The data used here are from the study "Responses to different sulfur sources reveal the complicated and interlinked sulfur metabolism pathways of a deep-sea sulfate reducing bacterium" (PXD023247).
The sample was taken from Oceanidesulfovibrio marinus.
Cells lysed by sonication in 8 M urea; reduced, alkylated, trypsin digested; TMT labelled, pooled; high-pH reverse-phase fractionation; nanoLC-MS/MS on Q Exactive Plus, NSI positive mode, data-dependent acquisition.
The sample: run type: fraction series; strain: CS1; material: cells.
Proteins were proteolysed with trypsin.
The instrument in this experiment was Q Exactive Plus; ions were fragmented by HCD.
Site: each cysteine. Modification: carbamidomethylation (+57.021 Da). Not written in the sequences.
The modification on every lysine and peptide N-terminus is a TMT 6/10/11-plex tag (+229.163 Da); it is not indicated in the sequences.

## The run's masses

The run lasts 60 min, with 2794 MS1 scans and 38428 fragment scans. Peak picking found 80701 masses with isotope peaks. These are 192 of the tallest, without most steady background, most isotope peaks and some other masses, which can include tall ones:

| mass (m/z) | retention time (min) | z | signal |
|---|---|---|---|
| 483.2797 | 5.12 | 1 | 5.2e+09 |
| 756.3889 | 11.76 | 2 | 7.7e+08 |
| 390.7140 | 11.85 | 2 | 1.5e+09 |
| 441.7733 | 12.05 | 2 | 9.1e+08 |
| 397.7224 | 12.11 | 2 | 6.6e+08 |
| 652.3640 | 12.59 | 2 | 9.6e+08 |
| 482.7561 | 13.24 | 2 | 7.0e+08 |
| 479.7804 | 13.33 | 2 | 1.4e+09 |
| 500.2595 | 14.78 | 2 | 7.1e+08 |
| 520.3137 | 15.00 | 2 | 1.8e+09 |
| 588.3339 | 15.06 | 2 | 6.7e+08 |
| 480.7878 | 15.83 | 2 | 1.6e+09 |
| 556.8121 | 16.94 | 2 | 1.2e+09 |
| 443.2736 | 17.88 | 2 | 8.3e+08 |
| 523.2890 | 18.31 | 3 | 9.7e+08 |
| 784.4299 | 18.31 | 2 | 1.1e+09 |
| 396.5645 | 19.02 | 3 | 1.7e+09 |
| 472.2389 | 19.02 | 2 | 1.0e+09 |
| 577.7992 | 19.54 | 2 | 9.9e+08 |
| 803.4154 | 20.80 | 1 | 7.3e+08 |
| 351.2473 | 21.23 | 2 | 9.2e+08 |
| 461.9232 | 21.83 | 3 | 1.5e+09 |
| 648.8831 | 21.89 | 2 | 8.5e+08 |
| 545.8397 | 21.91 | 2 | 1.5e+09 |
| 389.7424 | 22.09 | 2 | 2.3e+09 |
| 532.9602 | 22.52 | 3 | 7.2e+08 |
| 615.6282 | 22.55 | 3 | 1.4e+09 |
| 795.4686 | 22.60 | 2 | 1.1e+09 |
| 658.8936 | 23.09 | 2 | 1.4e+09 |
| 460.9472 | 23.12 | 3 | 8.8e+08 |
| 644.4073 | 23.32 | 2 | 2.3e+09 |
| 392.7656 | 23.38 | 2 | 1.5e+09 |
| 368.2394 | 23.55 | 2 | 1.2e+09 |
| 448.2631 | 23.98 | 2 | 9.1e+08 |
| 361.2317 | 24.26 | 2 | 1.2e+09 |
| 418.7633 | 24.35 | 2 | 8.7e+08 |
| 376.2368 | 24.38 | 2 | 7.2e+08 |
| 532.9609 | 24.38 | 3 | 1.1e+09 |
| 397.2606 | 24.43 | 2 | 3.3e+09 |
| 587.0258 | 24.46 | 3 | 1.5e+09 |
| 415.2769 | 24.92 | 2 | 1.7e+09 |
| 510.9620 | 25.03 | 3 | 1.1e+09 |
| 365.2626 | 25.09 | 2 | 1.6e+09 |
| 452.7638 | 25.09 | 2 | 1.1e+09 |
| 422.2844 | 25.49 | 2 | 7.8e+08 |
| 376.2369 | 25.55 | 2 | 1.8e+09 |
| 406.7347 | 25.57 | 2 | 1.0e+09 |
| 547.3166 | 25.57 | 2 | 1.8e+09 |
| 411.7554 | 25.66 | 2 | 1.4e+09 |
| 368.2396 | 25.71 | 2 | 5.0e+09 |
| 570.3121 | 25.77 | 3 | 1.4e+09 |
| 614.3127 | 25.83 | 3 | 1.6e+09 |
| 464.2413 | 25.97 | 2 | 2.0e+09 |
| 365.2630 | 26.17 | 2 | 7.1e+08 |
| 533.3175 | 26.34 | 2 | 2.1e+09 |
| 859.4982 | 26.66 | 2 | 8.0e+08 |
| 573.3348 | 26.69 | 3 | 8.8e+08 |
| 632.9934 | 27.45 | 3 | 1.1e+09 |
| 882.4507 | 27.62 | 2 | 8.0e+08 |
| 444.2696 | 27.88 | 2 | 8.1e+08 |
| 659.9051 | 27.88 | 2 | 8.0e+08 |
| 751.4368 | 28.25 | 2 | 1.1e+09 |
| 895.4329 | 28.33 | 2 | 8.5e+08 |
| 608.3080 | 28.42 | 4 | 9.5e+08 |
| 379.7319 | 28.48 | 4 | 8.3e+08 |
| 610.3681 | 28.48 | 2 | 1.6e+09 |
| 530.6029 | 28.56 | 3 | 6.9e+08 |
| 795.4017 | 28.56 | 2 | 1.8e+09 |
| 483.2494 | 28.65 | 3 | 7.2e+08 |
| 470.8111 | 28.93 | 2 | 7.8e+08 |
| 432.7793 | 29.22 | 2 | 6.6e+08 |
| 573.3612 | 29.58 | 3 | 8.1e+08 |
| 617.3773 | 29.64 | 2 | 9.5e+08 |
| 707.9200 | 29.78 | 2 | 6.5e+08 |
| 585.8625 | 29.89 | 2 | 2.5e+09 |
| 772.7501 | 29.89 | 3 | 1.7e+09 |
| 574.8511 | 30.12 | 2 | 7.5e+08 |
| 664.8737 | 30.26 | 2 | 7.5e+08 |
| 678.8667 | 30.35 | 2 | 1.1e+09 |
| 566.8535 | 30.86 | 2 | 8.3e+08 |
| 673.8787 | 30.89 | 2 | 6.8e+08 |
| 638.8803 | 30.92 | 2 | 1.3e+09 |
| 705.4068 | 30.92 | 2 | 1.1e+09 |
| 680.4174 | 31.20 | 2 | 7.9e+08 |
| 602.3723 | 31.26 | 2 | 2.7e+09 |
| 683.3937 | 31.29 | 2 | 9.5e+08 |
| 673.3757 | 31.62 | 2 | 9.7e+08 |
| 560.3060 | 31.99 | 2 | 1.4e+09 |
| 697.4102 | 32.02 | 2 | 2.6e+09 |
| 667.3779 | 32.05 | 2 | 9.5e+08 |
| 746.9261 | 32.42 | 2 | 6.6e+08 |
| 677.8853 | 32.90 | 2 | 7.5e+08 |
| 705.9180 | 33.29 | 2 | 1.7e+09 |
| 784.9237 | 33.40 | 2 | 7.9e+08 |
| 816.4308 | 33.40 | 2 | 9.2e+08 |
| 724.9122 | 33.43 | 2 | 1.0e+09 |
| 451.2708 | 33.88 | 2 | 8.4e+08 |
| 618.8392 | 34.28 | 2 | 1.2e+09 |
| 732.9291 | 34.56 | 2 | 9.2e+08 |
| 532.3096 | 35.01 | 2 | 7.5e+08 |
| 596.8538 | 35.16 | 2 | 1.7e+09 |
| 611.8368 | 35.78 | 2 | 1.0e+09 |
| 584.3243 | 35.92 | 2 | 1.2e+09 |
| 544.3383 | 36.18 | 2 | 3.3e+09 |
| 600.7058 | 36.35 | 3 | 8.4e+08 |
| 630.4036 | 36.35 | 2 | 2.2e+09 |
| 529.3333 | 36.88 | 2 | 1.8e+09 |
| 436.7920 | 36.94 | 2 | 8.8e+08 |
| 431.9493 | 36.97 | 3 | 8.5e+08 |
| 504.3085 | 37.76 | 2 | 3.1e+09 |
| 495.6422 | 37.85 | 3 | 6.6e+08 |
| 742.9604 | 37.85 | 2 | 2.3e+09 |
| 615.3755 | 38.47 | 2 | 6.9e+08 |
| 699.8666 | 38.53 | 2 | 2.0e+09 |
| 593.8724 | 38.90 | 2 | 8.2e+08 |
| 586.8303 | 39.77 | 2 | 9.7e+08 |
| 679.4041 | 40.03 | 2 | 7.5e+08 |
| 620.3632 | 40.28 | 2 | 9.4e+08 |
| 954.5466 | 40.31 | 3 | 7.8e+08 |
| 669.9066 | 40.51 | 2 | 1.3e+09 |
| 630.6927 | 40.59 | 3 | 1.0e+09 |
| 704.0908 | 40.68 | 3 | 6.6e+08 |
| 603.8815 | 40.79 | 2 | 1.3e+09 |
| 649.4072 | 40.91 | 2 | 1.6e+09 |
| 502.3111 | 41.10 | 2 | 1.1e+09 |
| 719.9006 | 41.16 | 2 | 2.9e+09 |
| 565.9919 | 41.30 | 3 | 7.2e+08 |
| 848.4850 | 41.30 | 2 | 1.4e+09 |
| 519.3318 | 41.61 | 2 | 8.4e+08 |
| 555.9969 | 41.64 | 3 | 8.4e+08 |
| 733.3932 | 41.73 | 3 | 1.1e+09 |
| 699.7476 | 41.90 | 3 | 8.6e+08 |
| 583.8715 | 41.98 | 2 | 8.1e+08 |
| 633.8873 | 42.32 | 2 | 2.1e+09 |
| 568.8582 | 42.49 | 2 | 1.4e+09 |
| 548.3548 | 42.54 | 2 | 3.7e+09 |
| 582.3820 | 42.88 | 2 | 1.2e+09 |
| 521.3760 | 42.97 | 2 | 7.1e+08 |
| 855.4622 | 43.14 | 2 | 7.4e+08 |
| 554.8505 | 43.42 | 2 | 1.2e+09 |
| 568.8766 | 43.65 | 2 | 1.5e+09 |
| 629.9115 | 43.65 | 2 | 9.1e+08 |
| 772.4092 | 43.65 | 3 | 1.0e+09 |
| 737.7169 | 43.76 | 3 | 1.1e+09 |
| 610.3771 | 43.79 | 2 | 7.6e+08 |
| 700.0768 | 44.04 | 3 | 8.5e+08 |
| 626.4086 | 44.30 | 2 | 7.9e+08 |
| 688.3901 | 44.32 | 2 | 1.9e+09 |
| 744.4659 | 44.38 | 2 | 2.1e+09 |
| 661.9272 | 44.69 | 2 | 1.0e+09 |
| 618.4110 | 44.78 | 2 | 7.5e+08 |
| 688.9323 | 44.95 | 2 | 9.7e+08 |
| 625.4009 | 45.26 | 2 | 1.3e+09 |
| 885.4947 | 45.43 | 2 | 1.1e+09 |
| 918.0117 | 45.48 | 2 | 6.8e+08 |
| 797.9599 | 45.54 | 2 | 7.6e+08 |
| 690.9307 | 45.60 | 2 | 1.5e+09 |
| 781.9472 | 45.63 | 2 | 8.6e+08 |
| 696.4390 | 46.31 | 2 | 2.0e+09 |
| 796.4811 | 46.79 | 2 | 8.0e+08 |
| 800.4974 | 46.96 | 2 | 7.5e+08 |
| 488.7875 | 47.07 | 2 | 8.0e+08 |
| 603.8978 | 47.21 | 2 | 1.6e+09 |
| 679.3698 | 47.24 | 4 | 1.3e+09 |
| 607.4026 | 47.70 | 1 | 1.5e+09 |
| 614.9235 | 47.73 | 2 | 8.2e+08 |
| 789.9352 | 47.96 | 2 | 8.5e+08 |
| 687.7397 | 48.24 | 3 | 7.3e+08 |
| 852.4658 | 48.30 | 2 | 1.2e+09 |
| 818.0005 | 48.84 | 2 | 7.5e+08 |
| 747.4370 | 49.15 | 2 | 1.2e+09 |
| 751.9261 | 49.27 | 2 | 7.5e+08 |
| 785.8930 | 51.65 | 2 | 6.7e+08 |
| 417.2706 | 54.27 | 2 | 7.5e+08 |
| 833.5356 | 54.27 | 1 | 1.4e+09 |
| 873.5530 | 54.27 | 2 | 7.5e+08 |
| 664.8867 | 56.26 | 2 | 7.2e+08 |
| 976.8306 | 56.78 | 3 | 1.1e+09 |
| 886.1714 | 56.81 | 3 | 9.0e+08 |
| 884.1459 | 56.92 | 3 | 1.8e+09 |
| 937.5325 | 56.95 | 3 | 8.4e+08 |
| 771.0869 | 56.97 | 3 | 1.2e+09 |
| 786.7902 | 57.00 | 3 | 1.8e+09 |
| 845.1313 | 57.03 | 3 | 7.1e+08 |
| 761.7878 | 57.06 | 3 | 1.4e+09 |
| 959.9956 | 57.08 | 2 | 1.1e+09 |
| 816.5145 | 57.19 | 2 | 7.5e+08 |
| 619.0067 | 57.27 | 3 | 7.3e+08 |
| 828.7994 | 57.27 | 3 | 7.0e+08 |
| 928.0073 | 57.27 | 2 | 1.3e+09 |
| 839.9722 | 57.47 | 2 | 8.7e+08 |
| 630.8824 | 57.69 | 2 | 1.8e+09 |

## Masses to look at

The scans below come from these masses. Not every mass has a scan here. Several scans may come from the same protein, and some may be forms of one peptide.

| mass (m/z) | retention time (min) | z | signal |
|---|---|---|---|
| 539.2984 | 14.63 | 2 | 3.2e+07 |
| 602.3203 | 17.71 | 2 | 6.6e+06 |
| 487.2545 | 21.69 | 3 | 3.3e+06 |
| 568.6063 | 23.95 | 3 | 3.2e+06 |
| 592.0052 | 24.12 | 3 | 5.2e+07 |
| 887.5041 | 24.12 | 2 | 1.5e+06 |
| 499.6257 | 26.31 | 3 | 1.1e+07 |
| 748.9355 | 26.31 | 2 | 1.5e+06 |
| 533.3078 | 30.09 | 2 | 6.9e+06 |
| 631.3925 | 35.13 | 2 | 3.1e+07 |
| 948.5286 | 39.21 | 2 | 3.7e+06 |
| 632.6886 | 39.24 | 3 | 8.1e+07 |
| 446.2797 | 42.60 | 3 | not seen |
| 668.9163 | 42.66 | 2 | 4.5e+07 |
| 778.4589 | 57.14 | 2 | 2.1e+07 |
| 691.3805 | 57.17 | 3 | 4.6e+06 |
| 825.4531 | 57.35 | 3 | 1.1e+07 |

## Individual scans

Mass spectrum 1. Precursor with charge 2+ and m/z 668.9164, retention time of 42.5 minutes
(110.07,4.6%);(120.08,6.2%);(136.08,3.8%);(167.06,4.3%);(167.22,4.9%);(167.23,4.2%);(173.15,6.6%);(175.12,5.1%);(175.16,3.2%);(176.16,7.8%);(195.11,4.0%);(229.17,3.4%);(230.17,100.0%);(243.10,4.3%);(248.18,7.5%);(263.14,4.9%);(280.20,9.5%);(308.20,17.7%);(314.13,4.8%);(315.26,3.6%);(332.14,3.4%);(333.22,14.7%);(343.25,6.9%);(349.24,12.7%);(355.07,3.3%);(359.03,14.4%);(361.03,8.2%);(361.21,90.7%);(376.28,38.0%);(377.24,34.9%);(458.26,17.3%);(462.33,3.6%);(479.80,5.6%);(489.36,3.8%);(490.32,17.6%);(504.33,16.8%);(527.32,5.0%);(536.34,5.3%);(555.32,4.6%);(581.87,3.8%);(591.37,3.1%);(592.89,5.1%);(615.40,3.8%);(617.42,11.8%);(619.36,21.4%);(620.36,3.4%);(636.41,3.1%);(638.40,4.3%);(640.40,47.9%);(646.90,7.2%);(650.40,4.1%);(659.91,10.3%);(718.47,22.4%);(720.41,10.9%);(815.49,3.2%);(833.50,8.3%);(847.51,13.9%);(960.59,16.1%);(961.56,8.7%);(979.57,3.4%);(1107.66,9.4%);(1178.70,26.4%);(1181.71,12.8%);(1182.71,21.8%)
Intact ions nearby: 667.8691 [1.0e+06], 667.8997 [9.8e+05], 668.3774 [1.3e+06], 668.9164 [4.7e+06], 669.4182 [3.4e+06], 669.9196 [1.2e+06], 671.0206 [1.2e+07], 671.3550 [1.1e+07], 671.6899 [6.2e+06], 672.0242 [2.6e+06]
Suggested sequence: FLETLQK
Estimated confidence: high
Could also be: none found
From: Radical SAM protein (E8L03_00650, A0ABX6NAA5)
Peak assignments: 120.08 (immonium F), 230.17 (tag ion), 349.24 (a1), 376.28 (y1), 377.24 (b1), 462.33 (a2), 490.32 (b2), 504.33 (y2), 591.37 (a3), 617.42 (y3), 619.36 (b3), 659.91 (precursor-H2O^2+), 718.47 (y4), 720.41 (b4), 815.49 (b5-H2O), 833.50 (b5), 847.51 (y5), 960.59 (y6), 961.56 (b6)

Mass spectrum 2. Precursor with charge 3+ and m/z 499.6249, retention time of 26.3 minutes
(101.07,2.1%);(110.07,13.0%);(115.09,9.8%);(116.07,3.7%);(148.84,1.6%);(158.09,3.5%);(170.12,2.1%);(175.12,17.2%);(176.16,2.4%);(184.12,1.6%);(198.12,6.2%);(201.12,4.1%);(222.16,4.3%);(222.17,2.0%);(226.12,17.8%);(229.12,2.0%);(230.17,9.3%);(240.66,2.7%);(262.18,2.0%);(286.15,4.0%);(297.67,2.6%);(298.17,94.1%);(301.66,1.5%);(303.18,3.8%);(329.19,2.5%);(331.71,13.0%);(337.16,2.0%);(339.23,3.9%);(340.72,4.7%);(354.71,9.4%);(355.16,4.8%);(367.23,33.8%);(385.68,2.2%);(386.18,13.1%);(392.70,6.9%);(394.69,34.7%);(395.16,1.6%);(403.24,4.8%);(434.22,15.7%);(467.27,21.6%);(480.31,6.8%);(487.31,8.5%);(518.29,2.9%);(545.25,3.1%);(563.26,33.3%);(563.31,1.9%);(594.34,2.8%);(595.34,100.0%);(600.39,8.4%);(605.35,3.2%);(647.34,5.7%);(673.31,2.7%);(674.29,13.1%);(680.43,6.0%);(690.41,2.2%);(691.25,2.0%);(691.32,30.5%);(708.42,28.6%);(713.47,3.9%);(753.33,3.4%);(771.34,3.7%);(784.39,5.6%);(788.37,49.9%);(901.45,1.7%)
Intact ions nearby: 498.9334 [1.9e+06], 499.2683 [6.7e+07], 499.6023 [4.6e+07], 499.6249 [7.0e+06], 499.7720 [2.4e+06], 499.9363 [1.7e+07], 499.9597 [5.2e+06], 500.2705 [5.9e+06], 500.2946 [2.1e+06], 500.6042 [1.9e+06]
Suggested sequence: SAVILHEEITR
Estimated confidence: fairly high
Could also be: none found
From: Heme ABC exporter ATP-binding protein CcmA (ccmA, A0A6P1ZIJ3)
Peak assignments: 110.07 (immonium H), 158.09 (y1-NH3), 175.12 (y1), 230.17 (tag ion), 392.70 (y6^2+), 487.31 (b3), 518.29 (y4), 600.39 (b4), 647.34 (y5), 713.47 (b5), 784.39 (y6)
Probable co-eluting peptide: HIDLPQEMQR/3 at m/z 499.27, with 303.18 (y2), 434.22 (y3), 480.31 (b2), 563.26 (y4), 595.34 (b3), 691.32 (y5), 708.42 (b4), 788.37 (y6), 901.45 (y7)

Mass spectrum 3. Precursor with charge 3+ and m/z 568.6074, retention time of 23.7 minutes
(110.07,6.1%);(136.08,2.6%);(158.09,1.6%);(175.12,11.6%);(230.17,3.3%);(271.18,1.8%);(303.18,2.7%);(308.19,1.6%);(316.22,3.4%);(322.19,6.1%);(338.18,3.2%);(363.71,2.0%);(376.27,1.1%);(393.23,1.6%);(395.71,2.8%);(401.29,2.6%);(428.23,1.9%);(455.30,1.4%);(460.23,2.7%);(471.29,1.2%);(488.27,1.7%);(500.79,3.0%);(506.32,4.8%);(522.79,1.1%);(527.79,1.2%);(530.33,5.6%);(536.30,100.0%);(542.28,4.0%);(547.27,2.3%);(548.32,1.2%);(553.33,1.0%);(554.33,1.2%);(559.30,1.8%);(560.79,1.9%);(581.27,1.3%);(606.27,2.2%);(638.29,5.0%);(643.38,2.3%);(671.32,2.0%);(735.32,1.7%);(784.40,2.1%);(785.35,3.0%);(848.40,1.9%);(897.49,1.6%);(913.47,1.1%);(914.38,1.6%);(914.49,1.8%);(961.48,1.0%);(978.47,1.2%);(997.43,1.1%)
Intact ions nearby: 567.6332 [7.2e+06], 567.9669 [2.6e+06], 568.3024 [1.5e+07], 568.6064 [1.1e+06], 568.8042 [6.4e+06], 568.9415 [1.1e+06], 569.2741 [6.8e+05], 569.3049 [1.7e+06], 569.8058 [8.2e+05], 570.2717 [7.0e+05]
Suggested sequence: YLHM(ox)EFGGGEYR
Estimated confidence: high
Could also be: none found
From: Hsp20/alpha crystallin family protein (DQK91_13535, A0A6P1ZF78)
Peak assignments: 110.07 (immonium H), 136.08 (immonium Y), 158.09 (y1-NH3), 175.12 (y1), 230.17 (tag ion), 322.19 (b3^2+), 338.18 (y2), 393.23 (b1), 395.71 (b4^2+), 460.23 (b5^2+), 506.32 (b2), 547.27 (precursor-CH4SO^3+), 581.27 (y5), 638.29 (y6), 643.38 (b3), 785.35 (y7), 997.43 (y9-CH4SO)
Probable co-eluting peptide: NM(ox)DELLR/2 at m/z 568.30, with 401.29 (y3), 530.33 (y4), 606.27 (b3), 735.32 (b4), 848.40 (b5), 961.48 (b6)

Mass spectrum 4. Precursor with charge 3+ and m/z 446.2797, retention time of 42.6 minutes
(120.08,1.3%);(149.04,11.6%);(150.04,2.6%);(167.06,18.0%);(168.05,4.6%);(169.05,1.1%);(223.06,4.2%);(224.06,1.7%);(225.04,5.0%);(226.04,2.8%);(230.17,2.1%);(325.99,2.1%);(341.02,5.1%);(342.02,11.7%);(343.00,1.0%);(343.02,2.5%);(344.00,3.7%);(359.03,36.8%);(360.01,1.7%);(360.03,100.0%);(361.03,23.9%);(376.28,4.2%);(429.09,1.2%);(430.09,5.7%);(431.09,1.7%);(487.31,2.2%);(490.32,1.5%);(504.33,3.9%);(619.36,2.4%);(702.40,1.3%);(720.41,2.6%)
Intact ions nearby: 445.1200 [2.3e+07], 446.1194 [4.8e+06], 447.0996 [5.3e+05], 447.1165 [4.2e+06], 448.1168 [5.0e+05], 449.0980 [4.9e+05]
Same neutral mass as scan 1, in a different charge state and at about the same time. The peaks in common include that scan's b2, b3, b4, y1 and y2.
Suggested sequence: FLETLQK
Estimated confidence: fairly high
Could also be: none found
From: Radical SAM protein (E8L03_00650, A0ABX6NAA5)
Peak assignments: 120.08 (immonium F), 230.17 (tag ion), 376.28 (y1), 487.31 (y2-NH3), 490.32 (b2), 504.33 (y2), 619.36 (b3), 702.40 (b4-H2O), 720.41 (b4)

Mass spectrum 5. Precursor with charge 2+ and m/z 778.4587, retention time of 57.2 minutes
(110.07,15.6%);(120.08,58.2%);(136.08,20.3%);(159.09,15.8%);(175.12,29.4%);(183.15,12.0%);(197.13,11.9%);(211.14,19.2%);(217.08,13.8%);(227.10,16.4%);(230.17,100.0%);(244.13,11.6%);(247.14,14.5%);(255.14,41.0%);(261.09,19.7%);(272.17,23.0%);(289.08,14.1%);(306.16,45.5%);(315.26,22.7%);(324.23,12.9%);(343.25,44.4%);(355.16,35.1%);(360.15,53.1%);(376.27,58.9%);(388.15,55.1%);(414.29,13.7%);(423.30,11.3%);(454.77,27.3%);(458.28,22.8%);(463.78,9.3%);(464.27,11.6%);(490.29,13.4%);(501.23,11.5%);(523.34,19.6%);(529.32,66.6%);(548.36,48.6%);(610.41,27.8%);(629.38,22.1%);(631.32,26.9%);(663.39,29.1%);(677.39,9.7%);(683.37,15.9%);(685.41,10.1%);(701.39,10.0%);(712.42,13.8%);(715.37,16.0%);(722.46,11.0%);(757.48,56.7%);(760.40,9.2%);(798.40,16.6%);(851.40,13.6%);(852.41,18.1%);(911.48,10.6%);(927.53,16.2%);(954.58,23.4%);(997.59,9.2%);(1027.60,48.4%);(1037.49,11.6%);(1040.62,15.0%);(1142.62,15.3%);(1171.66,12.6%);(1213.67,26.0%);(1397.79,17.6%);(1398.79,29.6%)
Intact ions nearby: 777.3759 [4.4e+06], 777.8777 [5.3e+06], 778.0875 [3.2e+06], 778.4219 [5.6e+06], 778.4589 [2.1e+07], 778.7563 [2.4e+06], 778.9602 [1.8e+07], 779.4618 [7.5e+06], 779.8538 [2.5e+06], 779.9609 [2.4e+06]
Suggested sequence: LADGVLELMLPR
Estimated confidence: high
Could also be: none found
From: Hsp20/alpha crystallin family protein (DQK91_13535, A0A6P1ZF78)
Peak assignments: 175.12 (y1), 230.17 (tag ion), 255.14 (y2-NH3), 272.17 (y2), 315.26 (a1), 343.25 (b1), 414.29 (b2), 529.32 (b3), 629.38 (y5), 685.41 (b5), 927.53 (b7), 1027.60 (y9), 1040.62 (b8), 1142.62 (y10), 1171.66 (b9), 1213.67 (y11)

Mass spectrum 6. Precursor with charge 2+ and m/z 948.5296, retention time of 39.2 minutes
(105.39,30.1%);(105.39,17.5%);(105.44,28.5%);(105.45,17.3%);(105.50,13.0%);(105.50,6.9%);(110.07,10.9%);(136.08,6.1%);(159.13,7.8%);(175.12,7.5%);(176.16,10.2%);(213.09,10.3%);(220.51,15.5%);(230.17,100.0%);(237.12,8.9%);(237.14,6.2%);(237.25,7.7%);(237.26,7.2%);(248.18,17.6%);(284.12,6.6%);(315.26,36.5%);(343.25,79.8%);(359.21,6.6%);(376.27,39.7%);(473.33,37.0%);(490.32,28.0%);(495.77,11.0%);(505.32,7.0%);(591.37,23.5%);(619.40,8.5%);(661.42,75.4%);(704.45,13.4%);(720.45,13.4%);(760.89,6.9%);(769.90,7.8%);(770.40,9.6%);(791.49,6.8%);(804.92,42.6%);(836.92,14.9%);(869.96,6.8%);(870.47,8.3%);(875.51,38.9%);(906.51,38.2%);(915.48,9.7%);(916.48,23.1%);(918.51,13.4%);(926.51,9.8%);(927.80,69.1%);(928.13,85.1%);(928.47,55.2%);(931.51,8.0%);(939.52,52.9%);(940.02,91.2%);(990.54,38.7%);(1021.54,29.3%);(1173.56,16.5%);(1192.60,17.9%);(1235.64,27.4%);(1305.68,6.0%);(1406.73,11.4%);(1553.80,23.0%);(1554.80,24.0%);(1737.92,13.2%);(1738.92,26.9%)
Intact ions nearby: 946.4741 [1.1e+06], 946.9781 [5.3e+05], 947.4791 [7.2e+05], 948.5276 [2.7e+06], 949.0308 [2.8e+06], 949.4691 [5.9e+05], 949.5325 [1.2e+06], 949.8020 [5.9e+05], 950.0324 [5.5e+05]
Suggested sequence: IFTLSDDVDREK
Estimated confidence: high
Could also be: none found
From: Hsp20/alpha crystallin family protein (DQK91_13535, A0A6P1ZF78)
Peak assignments: 230.17 (tag ion), 315.26 (a1), 343.25 (b1), 376.27 (y1), 490.32 (b2), 495.77 (y6^2+), 505.32 (y2), 591.37 (b3), 661.42 (y3), 704.45 (b4), 760.89 (b11^2+), 791.49 (b5), 875.51 (y5), 906.51 (b6), 939.52 (precursor-H2O^2+), 940.02 (precursor-NH3^2+), 990.54 (y6), 1021.54 (b7), 1192.60 (y8), 1235.64 (b9), 1305.68 (y9), 1406.73 (y10), 1553.80 (y11), 1554.80 (y11 isotope)

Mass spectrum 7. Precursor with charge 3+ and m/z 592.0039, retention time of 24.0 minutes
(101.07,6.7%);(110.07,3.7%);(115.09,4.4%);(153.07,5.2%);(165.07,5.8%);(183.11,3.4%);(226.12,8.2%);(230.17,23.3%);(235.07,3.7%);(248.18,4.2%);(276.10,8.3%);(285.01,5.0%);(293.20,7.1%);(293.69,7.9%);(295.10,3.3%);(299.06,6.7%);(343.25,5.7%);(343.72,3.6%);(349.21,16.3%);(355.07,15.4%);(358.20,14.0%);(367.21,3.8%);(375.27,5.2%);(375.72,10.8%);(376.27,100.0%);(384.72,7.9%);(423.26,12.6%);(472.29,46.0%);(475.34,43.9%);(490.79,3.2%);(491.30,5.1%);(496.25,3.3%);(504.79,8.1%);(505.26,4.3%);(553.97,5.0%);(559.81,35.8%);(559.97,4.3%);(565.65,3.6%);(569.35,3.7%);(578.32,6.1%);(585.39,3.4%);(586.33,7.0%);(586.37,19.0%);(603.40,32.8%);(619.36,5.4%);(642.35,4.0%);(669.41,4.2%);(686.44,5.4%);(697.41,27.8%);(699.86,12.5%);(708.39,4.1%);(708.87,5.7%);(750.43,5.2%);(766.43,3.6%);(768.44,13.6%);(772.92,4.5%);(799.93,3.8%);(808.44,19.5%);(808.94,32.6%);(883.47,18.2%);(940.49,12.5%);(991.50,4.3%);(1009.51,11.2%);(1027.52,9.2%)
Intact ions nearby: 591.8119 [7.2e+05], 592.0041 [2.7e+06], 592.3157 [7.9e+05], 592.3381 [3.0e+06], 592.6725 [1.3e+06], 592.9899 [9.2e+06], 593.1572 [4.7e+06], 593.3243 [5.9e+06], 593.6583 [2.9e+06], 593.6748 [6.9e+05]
Suggested sequence: EKEYFQDK
Estimated confidence: high
Could also be: none found
From: RNA polymerase factor sigma-54 (rpoN, A0A6P1ZBH7)
Peak assignments: 101.07 (immonium Q), 230.17 (tag ion), 376.27 (y1), 423.26 (b3^2+), 491.30 (y2), 504.79 (b4^2+), 578.32 (b5^2+), 586.33 (precursor-NH3^3+), 619.36 (y3), 642.35 (b6^2+), 699.86 (b7^2+), 708.39 (y7^2+), 766.43 (y4)
Probable co-eluting peptide: LEPQADGSM(ox)QVK/3 at m/z 592.99, with 472.29 (b2), 475.34 (y2), 569.35 (b3), 603.40 (y3), 697.41 (b4), 750.43 (y4), 768.44 (b5), 883.47 (b6), 940.49 (b7), 1009.51 (y7), 1027.52 (b8)

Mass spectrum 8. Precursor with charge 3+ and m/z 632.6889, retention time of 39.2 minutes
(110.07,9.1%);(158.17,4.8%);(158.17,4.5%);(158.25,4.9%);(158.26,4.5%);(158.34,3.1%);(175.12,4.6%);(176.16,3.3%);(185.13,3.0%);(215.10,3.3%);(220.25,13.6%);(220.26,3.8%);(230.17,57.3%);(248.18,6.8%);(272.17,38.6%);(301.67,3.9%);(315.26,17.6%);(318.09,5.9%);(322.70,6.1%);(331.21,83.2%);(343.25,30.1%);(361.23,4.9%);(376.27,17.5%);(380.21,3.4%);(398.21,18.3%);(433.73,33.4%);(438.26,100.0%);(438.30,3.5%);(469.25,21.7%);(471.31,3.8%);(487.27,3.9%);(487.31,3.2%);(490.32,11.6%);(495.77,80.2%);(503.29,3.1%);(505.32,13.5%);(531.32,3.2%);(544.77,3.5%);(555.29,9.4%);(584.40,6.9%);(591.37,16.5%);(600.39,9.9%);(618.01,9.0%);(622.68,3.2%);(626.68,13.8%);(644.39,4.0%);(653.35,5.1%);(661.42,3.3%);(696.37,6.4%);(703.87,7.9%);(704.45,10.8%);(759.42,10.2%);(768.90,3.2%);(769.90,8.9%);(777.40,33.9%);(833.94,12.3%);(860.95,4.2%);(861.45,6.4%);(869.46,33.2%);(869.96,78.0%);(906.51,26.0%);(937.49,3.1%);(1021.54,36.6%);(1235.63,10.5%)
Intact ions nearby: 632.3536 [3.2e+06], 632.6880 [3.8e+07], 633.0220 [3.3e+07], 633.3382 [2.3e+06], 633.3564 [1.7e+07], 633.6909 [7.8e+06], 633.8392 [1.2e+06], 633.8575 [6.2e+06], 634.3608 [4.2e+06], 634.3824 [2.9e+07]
Same neutral mass as scan 6, in a different charge state and at about the same time. Shared peaks include that scan's b4, b6, b7, b9, y1, y2, y3 and y6^2+.
Suggested sequence: IFTLSDDVDREK
Estimated confidence: high
Could also be: none found
From: Hsp20/alpha crystallin family protein (DQK91_13535, A0A6P1ZF78)
Peak assignments: 215.10 (int(DV)), 230.17 (tag ion), 315.26 (a1), 318.09 (int(SDD)), 322.70 (y3-NH3^2+), 331.21 (y3^2+), 343.25 (b1), 376.27 (y1), 380.21 (y4-NH3^2+), 438.26 (y5^2+), 487.31 (y2-H2O), 490.32 (b2), 495.77 (y6^2+), 505.32 (y2), 544.77 (y7-NH3^2+), 591.37 (b3), 626.68 (precursor-H2O^3+), 644.39 (y3-NH3), 653.35 (y9^2+), 661.42 (y3), 696.37 (b10^2+), 703.87 (y10^2+), 704.45 (b4), 759.42 (y4-NH3), 768.90 (y11-NH3^2+), 777.40 (y11^2+), 906.51 (b6), 1021.54 (b7), 1235.63 (b9)

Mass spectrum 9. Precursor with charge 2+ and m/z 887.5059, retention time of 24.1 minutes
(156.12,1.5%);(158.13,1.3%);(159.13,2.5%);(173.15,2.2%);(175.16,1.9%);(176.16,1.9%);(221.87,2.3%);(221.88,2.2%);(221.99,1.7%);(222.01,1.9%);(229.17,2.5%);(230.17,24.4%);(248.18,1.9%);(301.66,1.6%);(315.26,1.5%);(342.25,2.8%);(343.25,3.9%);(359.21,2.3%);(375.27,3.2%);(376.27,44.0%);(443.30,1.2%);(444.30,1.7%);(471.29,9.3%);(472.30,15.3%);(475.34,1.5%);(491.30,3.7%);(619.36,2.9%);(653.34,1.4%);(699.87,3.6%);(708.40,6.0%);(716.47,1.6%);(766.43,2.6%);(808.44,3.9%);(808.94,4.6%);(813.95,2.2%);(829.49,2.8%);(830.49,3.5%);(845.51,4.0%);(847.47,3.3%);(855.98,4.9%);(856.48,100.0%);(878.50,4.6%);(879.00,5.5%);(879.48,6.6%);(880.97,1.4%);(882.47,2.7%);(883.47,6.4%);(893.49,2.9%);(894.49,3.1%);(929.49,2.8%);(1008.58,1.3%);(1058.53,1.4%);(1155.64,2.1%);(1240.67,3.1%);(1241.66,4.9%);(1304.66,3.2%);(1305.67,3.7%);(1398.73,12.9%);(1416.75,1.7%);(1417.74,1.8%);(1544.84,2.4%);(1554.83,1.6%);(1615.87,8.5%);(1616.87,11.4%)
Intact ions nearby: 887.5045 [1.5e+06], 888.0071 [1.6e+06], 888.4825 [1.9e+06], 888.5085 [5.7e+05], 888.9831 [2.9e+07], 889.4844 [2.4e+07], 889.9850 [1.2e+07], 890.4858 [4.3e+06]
The same neutral mass as scan 7, at another charge and at about the same time. Recurring here: scan 7's b7^2+, y1, y2, y3, y4 and y7^2+.
Suggested sequence: EKEYFQDK
Estimated confidence: high
Could also be: none found
From: RNA polymerase factor sigma-54 (rpoN, A0A6P1ZBH7)
Peak assignments: 230.17 (tag ion), 359.21 (b1), 376.27 (y1), 491.30 (y2), 619.36 (y3), 699.87 (b7^2+), 708.40 (y7^2+), 716.47 (b2), 766.43 (y4), 845.51 (b3), 878.50 (precursor-H2O^2+), 879.00 (precursor-NH3^2+), 929.49 (y5), 1008.58 (b4), 1058.53 (y6), 1155.64 (b5), 1398.73 (b7)

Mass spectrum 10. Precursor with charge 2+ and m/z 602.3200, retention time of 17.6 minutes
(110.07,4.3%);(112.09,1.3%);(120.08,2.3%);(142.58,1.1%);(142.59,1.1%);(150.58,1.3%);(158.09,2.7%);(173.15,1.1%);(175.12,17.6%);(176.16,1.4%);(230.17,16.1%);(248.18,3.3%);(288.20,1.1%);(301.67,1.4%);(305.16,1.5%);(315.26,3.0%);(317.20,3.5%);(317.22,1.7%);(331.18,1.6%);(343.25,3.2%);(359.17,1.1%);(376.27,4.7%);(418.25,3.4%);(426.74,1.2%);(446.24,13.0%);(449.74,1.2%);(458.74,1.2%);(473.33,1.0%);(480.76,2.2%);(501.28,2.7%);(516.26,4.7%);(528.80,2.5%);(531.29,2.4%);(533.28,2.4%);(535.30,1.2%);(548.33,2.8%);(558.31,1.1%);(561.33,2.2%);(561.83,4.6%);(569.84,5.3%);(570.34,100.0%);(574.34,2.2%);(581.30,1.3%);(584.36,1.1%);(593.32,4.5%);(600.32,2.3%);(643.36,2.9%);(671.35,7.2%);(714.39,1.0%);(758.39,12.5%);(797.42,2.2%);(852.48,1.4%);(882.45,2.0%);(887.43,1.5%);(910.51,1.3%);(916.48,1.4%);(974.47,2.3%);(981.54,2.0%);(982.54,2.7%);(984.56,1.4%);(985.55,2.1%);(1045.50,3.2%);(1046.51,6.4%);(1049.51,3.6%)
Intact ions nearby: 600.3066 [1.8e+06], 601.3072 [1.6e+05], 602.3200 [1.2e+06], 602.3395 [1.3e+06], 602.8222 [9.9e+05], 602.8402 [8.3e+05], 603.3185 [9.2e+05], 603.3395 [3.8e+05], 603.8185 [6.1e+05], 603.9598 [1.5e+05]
Suggested sequence: SEPGAPGGFR
Estimated confidence: high
Could also be: none found
From: Probable lipid II flippase MurJ (murJ, A0ABX6NHE0)
Peak assignments: 112.09 (immonium R-NH3), 120.08 (immonium F), 158.09 (y1-NH3), 175.12 (y1), 230.17 (tag ion), 305.16 (y2-NH3), 317.20 (b1), 331.18 (y7^2+), 359.17 (int(PGGF)), 418.25 (a2), 446.24 (b2), 516.26 (y5-NH3), 533.28 (y5), 593.32 (precursor-H2O^2+), 600.32 (b4), 643.36 (a5), 671.35 (b5), 758.39 (y8), 882.45 (b8), 887.43 (y9)

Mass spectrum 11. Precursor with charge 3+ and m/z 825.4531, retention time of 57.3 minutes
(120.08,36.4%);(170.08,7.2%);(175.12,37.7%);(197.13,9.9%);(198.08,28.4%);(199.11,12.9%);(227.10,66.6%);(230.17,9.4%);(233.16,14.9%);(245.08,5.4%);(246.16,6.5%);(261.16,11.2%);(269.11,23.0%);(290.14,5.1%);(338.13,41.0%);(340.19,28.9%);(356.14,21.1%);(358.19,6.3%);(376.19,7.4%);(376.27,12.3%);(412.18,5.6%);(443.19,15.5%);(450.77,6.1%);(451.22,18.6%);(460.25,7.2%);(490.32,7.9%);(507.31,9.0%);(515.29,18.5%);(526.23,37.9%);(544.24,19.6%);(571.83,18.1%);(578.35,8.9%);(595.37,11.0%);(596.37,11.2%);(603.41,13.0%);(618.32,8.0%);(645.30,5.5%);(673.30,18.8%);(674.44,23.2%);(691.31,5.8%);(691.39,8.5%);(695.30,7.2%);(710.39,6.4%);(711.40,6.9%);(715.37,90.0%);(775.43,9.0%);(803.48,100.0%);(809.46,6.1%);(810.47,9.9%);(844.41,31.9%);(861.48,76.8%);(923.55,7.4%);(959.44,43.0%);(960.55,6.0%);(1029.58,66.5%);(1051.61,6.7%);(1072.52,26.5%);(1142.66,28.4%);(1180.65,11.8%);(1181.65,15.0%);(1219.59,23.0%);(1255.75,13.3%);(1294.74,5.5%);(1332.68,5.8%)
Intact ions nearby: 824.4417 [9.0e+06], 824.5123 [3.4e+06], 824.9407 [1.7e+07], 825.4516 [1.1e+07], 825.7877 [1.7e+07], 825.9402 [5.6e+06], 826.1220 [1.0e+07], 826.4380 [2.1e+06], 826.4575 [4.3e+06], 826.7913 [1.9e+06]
Suggested sequence: LFLAEPELLFLDEPGTGLDR
Estimated confidence: high
Could also be: none found
From: Heme ABC exporter ATP-binding protein CcmA (ccmA, A0A6P1ZIJ3)
Peak assignments: 120.08 (immonium F), 175.12 (y1), 199.11 (int(EP-CO)), 227.10 (int(EP)), 230.17 (tag ion), 233.16 (int(FL-CO)), 245.08 (int(DE)), 261.16 (int(FL)), 290.14 (y2), 338.13 (int(EPE-H2O)), 340.19 (int(PEL)), 356.14 (int(EPE)), 358.19 (y7^2+), 376.19 (int(FLD)), 460.25 (y4), 490.32 (b2), 603.41 (b3), 618.32 (y6), 674.44 (b4), 715.37 (y7), 803.48 (b5), 844.41 (y8), 959.44 (y9), 1029.58 (b7), 1072.52 (y10), 1142.66 (b8), 1219.59 (y11), 1255.75 (b9), 1332.68 (y12)

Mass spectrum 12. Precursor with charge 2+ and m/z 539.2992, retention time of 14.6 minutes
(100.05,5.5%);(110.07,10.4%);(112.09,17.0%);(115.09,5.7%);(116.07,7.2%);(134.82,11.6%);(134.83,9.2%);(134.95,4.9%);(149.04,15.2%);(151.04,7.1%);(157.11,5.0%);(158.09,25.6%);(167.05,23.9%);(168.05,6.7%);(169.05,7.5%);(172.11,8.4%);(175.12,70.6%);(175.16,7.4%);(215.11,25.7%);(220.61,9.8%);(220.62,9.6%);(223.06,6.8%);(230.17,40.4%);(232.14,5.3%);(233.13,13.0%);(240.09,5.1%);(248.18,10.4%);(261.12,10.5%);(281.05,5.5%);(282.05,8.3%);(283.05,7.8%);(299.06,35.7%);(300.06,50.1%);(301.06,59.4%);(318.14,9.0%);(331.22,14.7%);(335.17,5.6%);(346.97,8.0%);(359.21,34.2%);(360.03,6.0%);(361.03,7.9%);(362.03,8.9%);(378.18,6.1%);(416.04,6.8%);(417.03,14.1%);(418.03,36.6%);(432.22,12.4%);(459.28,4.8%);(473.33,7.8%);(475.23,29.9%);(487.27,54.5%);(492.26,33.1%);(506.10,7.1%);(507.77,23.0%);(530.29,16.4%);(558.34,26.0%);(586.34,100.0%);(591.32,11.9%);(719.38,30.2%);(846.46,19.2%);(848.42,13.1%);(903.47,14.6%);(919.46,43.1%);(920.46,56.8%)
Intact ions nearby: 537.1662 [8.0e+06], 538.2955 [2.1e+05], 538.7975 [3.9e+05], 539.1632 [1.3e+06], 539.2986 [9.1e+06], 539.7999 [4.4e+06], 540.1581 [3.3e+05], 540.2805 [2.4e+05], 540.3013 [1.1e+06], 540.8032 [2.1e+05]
Suggested sequence: EQVPYGR
Estimated confidence: high
Could also be: none found
From: Uncharacterized protein (E8L03_10370, A0ABX6NFD8)
Peak assignments: 112.09 (immonium R-NH3), 157.11 (y1-H2O), 158.09 (y1-NH3), 175.12 (y1), 215.11 (y2-NH3), 230.17 (tag ion), 232.14 (y2), 233.13 (int(PY-CO)), 261.12 (int(PY)), 318.14 (int(PYG)), 331.22 (a1), 359.21 (b1), 378.18 (y3-NH3), 459.28 (a2), 475.23 (y4-NH3), 487.27 (b2), 492.26 (y4), 530.29 (precursor-H2O^2+), 558.34 (a3), 586.34 (b3), 591.32 (y5), 719.38 (y6), 846.46 (b5), 903.47 (b6)

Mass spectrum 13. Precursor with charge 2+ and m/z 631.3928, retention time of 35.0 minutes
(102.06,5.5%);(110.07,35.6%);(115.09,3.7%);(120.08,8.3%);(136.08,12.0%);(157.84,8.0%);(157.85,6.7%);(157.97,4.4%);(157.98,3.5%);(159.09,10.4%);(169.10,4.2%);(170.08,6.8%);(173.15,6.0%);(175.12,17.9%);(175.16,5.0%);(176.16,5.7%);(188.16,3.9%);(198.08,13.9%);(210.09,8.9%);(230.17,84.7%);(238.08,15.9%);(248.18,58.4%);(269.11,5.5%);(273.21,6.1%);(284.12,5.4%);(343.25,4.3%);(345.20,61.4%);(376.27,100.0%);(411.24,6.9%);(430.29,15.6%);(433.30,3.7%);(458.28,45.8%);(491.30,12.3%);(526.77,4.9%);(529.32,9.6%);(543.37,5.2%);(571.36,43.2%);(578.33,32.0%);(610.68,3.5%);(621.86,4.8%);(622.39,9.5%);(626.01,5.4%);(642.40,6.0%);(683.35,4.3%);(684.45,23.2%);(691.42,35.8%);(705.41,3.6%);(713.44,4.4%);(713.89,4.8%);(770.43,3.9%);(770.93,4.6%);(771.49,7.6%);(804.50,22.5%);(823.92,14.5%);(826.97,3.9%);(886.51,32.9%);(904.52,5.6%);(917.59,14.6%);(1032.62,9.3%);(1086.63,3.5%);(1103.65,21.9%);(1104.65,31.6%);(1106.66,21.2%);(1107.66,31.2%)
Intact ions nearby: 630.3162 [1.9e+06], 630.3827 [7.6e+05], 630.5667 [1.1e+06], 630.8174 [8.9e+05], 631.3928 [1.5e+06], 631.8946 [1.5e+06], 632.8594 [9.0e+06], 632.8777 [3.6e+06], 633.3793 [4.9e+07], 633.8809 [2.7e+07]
Suggested sequence: DIILSDK
Estimated confidence: high
Could also be: none found
From: histidine kinase (DQK91_01420, A0A6P1ZMP9)
Peak assignments: 230.17 (tag ion), 345.20 (b1), 376.27 (y1), 430.29 (a2), 458.28 (b2), 491.30 (y2), 543.37 (a3), 571.36 (b3), 578.33 (y3), 622.39 (precursor-H2O^2+), 684.45 (b4), 691.42 (y4), 771.49 (b5), 804.50 (y5), 886.51 (b6), 917.59 (y6)

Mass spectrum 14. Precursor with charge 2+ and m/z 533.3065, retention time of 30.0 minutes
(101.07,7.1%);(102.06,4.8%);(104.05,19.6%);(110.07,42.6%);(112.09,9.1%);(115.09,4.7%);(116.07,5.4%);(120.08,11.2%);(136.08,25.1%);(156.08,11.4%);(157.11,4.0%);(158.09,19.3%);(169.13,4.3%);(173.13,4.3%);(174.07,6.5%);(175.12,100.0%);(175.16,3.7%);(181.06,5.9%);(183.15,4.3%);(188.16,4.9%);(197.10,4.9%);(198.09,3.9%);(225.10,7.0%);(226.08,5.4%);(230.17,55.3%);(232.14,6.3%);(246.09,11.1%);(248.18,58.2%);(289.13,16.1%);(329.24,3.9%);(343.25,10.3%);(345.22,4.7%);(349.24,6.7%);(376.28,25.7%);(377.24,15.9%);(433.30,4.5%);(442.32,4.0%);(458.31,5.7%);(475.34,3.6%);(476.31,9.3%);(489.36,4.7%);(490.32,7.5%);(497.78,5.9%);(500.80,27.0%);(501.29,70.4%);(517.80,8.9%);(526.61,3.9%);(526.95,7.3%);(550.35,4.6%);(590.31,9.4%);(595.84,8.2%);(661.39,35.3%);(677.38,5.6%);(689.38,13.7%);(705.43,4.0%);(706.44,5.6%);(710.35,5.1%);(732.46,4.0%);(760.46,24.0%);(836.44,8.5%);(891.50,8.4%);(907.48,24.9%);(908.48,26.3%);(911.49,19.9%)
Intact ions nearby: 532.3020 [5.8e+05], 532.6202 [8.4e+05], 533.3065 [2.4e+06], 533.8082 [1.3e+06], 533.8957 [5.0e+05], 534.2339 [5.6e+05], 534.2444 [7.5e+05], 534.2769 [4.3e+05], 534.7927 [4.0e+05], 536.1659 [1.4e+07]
Suggested sequence: FVGQVMR
Estimated confidence: high
Could also be: none found
From: Aspartyl/glutamyl-tRNA(Asn/Gln) amidotransferase subunit B (gatB, A0A6P1ZJX9)
Peak assignments: 101.07 (immonium Q), 104.05 (immonium M), 112.09 (immonium R-NH3), 120.08 (immonium F), 157.11 (y1-H2O), 158.09 (y1-NH3), 175.12 (y1), 230.17 (tag ion), 289.13 (y2-NH3), 349.24 (a1), 377.24 (b1), 476.31 (b2), 590.31 (y5), 661.39 (b4), 689.38 (y6), 732.46 (a5), 760.46 (b5), 891.50 (b6)

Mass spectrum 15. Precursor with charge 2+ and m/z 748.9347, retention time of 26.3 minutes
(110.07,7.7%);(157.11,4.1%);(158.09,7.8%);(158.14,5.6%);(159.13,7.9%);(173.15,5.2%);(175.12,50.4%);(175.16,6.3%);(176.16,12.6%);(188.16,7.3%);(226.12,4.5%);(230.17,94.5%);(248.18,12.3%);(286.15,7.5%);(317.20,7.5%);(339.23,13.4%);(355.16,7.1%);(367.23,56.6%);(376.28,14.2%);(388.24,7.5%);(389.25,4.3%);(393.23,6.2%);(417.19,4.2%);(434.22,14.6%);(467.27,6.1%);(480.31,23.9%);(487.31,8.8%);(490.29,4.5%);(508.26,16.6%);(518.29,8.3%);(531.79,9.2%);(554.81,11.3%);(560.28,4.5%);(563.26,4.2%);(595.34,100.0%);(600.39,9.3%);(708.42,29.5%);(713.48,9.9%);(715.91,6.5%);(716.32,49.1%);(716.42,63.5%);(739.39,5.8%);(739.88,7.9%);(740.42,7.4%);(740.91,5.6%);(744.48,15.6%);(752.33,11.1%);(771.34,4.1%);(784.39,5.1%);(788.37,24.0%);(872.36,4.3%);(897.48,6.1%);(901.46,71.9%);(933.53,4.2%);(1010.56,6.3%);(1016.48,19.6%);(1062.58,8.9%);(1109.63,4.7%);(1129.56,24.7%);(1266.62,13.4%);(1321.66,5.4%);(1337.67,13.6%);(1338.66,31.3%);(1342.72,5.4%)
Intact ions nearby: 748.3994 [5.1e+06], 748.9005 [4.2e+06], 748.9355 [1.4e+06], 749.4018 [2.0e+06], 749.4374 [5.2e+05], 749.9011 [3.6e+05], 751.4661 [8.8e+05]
Same neutral mass as scan 2, at another charge and at about the same time. Recurring here: scan 2's b3, b4, b5, y1, y4 and y6.
Suggested sequence: SAVILHEEITR
Estimated confidence: high
Could also be: none found
From: Heme ABC exporter ATP-binding protein CcmA (ccmA, A0A6P1ZIJ3)
Peak assignments: 110.07 (immonium H), 157.11 (y1-H2O), 158.09 (y1-NH3), 175.12 (y1), 230.17 (tag ion), 317.20 (b1), 388.24 (b2), 389.25 (y3), 487.31 (b3), 490.29 (b7^2+), 518.29 (y4), 554.81 (b8^2+), 600.39 (b4), 713.48 (b5), 740.42 (precursor-NH3^2+), 784.39 (y6), 897.48 (y7), 1010.56 (y8), 1109.63 (y9)
Probable co-eluting peptide: HIDLPQEMQR/2 at m/z 748.40, with 434.22 (y3), 480.31 (b2), 563.26 (y4), 595.34 (b3), 708.42 (b4), 788.37 (y6), 901.46 (y7), 933.53 (b6), 1016.48 (y8), 1062.58 (b7), 1129.56 (y9)

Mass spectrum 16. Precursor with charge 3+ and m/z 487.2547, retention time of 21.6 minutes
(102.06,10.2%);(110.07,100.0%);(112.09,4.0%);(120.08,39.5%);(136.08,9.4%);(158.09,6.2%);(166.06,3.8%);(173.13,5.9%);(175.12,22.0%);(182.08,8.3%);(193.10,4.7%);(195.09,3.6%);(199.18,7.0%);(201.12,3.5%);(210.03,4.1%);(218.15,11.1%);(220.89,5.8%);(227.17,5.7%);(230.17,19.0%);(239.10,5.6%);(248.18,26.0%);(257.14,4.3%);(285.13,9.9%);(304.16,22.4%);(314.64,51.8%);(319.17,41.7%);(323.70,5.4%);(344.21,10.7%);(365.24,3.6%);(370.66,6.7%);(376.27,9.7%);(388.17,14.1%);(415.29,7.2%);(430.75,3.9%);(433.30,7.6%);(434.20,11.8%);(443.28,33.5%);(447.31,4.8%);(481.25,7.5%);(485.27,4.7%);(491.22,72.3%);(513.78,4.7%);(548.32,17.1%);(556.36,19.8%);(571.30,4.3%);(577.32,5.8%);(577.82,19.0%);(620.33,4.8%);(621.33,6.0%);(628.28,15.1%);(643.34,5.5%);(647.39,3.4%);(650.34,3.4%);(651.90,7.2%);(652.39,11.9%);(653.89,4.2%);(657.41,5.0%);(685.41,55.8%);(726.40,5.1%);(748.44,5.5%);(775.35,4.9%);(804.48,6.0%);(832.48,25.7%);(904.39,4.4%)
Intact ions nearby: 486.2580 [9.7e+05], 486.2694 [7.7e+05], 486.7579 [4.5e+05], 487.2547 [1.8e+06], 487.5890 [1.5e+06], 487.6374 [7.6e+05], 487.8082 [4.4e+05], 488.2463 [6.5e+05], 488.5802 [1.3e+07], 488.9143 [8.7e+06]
Suggested sequence: NVIEFHGN(deam)GSR
Estimated confidence: high
Could also be: none found
From: protein acetyllysine N-acetyltransferase (DQK91_09440, A0A6P1ZI05)
Peak assignments: 102.06 (immonium E), 110.07 (immonium H), 112.09 (immonium R-NH3), 120.08 (immonium F), 158.09 (y1-NH3), 175.12 (y1), 195.09 (int(HG)), 230.17 (tag ion), 257.14 (int(FH-CO)), 285.13 (int(FH)), 314.64 (y6^2+), 319.17 (y3), 344.21 (b1), 388.17 (y7^2+), 415.29 (a2), 434.20 (y4), 443.28 (b2), 481.25 (precursor-H2O^3+), 485.27 (b6^2+), 491.22 (y5), 513.78 (b7^2+), 556.36 (b3), 571.30 (b8^2+), 628.28 (y6), 657.41 (a4), 685.41 (b4), 775.35 (y7), 804.48 (a5), 832.48 (b5), 904.39 (y8)

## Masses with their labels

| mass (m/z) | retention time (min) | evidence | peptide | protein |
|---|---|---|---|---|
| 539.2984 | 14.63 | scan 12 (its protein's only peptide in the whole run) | EQVPYGR | Uncharacterized protein (A0ABX6NFD8) (rests on one peptide) |
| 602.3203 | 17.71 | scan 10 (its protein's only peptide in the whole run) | SEPGAPGGFR | murJ (rests on one peptide) |
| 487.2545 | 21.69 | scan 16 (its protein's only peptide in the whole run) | NVIEFHGN(deam)GSR | protein acetyllysine N-acetyltransferase (A0A6P1ZI05) (rests on one peptide) |
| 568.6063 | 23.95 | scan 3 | YLHM(ox)EFGGGEYR | Hsp20/alpha crystallin family protein (A0A6P1ZF78) |
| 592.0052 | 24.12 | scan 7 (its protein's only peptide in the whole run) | EKEYFQDK | rpoN (rests on one peptide) |
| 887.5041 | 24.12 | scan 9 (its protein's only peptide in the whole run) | EKEYFQDK | rpoN (rests on one peptide) |
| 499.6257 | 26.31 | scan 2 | SAVILHEEITR | ccmA |
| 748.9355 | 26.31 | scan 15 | SAVILHEEITR | ccmA |
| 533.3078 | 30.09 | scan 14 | FVGQVMR | gatB |
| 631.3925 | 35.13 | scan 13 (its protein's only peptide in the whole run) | DIILSDK | histidine kinase (A0A6P1ZMP9) (rests on one peptide) |
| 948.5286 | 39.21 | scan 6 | IFTLSDDVDREK | Hsp20/alpha crystallin family protein (A0A6P1ZF78) |
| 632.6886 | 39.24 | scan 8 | IFTLSDDVDREK | Hsp20/alpha crystallin family protein (A0A6P1ZF78) |
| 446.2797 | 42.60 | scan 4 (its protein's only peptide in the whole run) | FLETLQK | Radical SAM protein (A0ABX6NAA5) (rests on one peptide) |
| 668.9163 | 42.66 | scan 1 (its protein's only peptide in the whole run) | FLETLQK | Radical SAM protein (A0ABX6NAA5) (rests on one peptide) |
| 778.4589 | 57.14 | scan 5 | LADGVLELMLPR | Hsp20/alpha crystallin family protein (A0A6P1ZF78) |
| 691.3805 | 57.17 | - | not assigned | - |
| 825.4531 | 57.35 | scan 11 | LFLAEPELLFLDEPGTGLDR | ccmA |

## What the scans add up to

- Scans 2, 11 and 15: 2 peptides of Heme ABC exporter ATP-binding protein CcmA (ccmA, A0A6P1ZIJ3). These scans cover residues 135-154 and 156-166 of its 214 residues.
- Scans 3, 5, 6 and 8: 3 peptides of Hsp20/alpha crystallin family protein (DQK91_13535, A0A6P1ZF78). These scans cover residues 74-85, 87-98 and 103-114 of its 129 residues.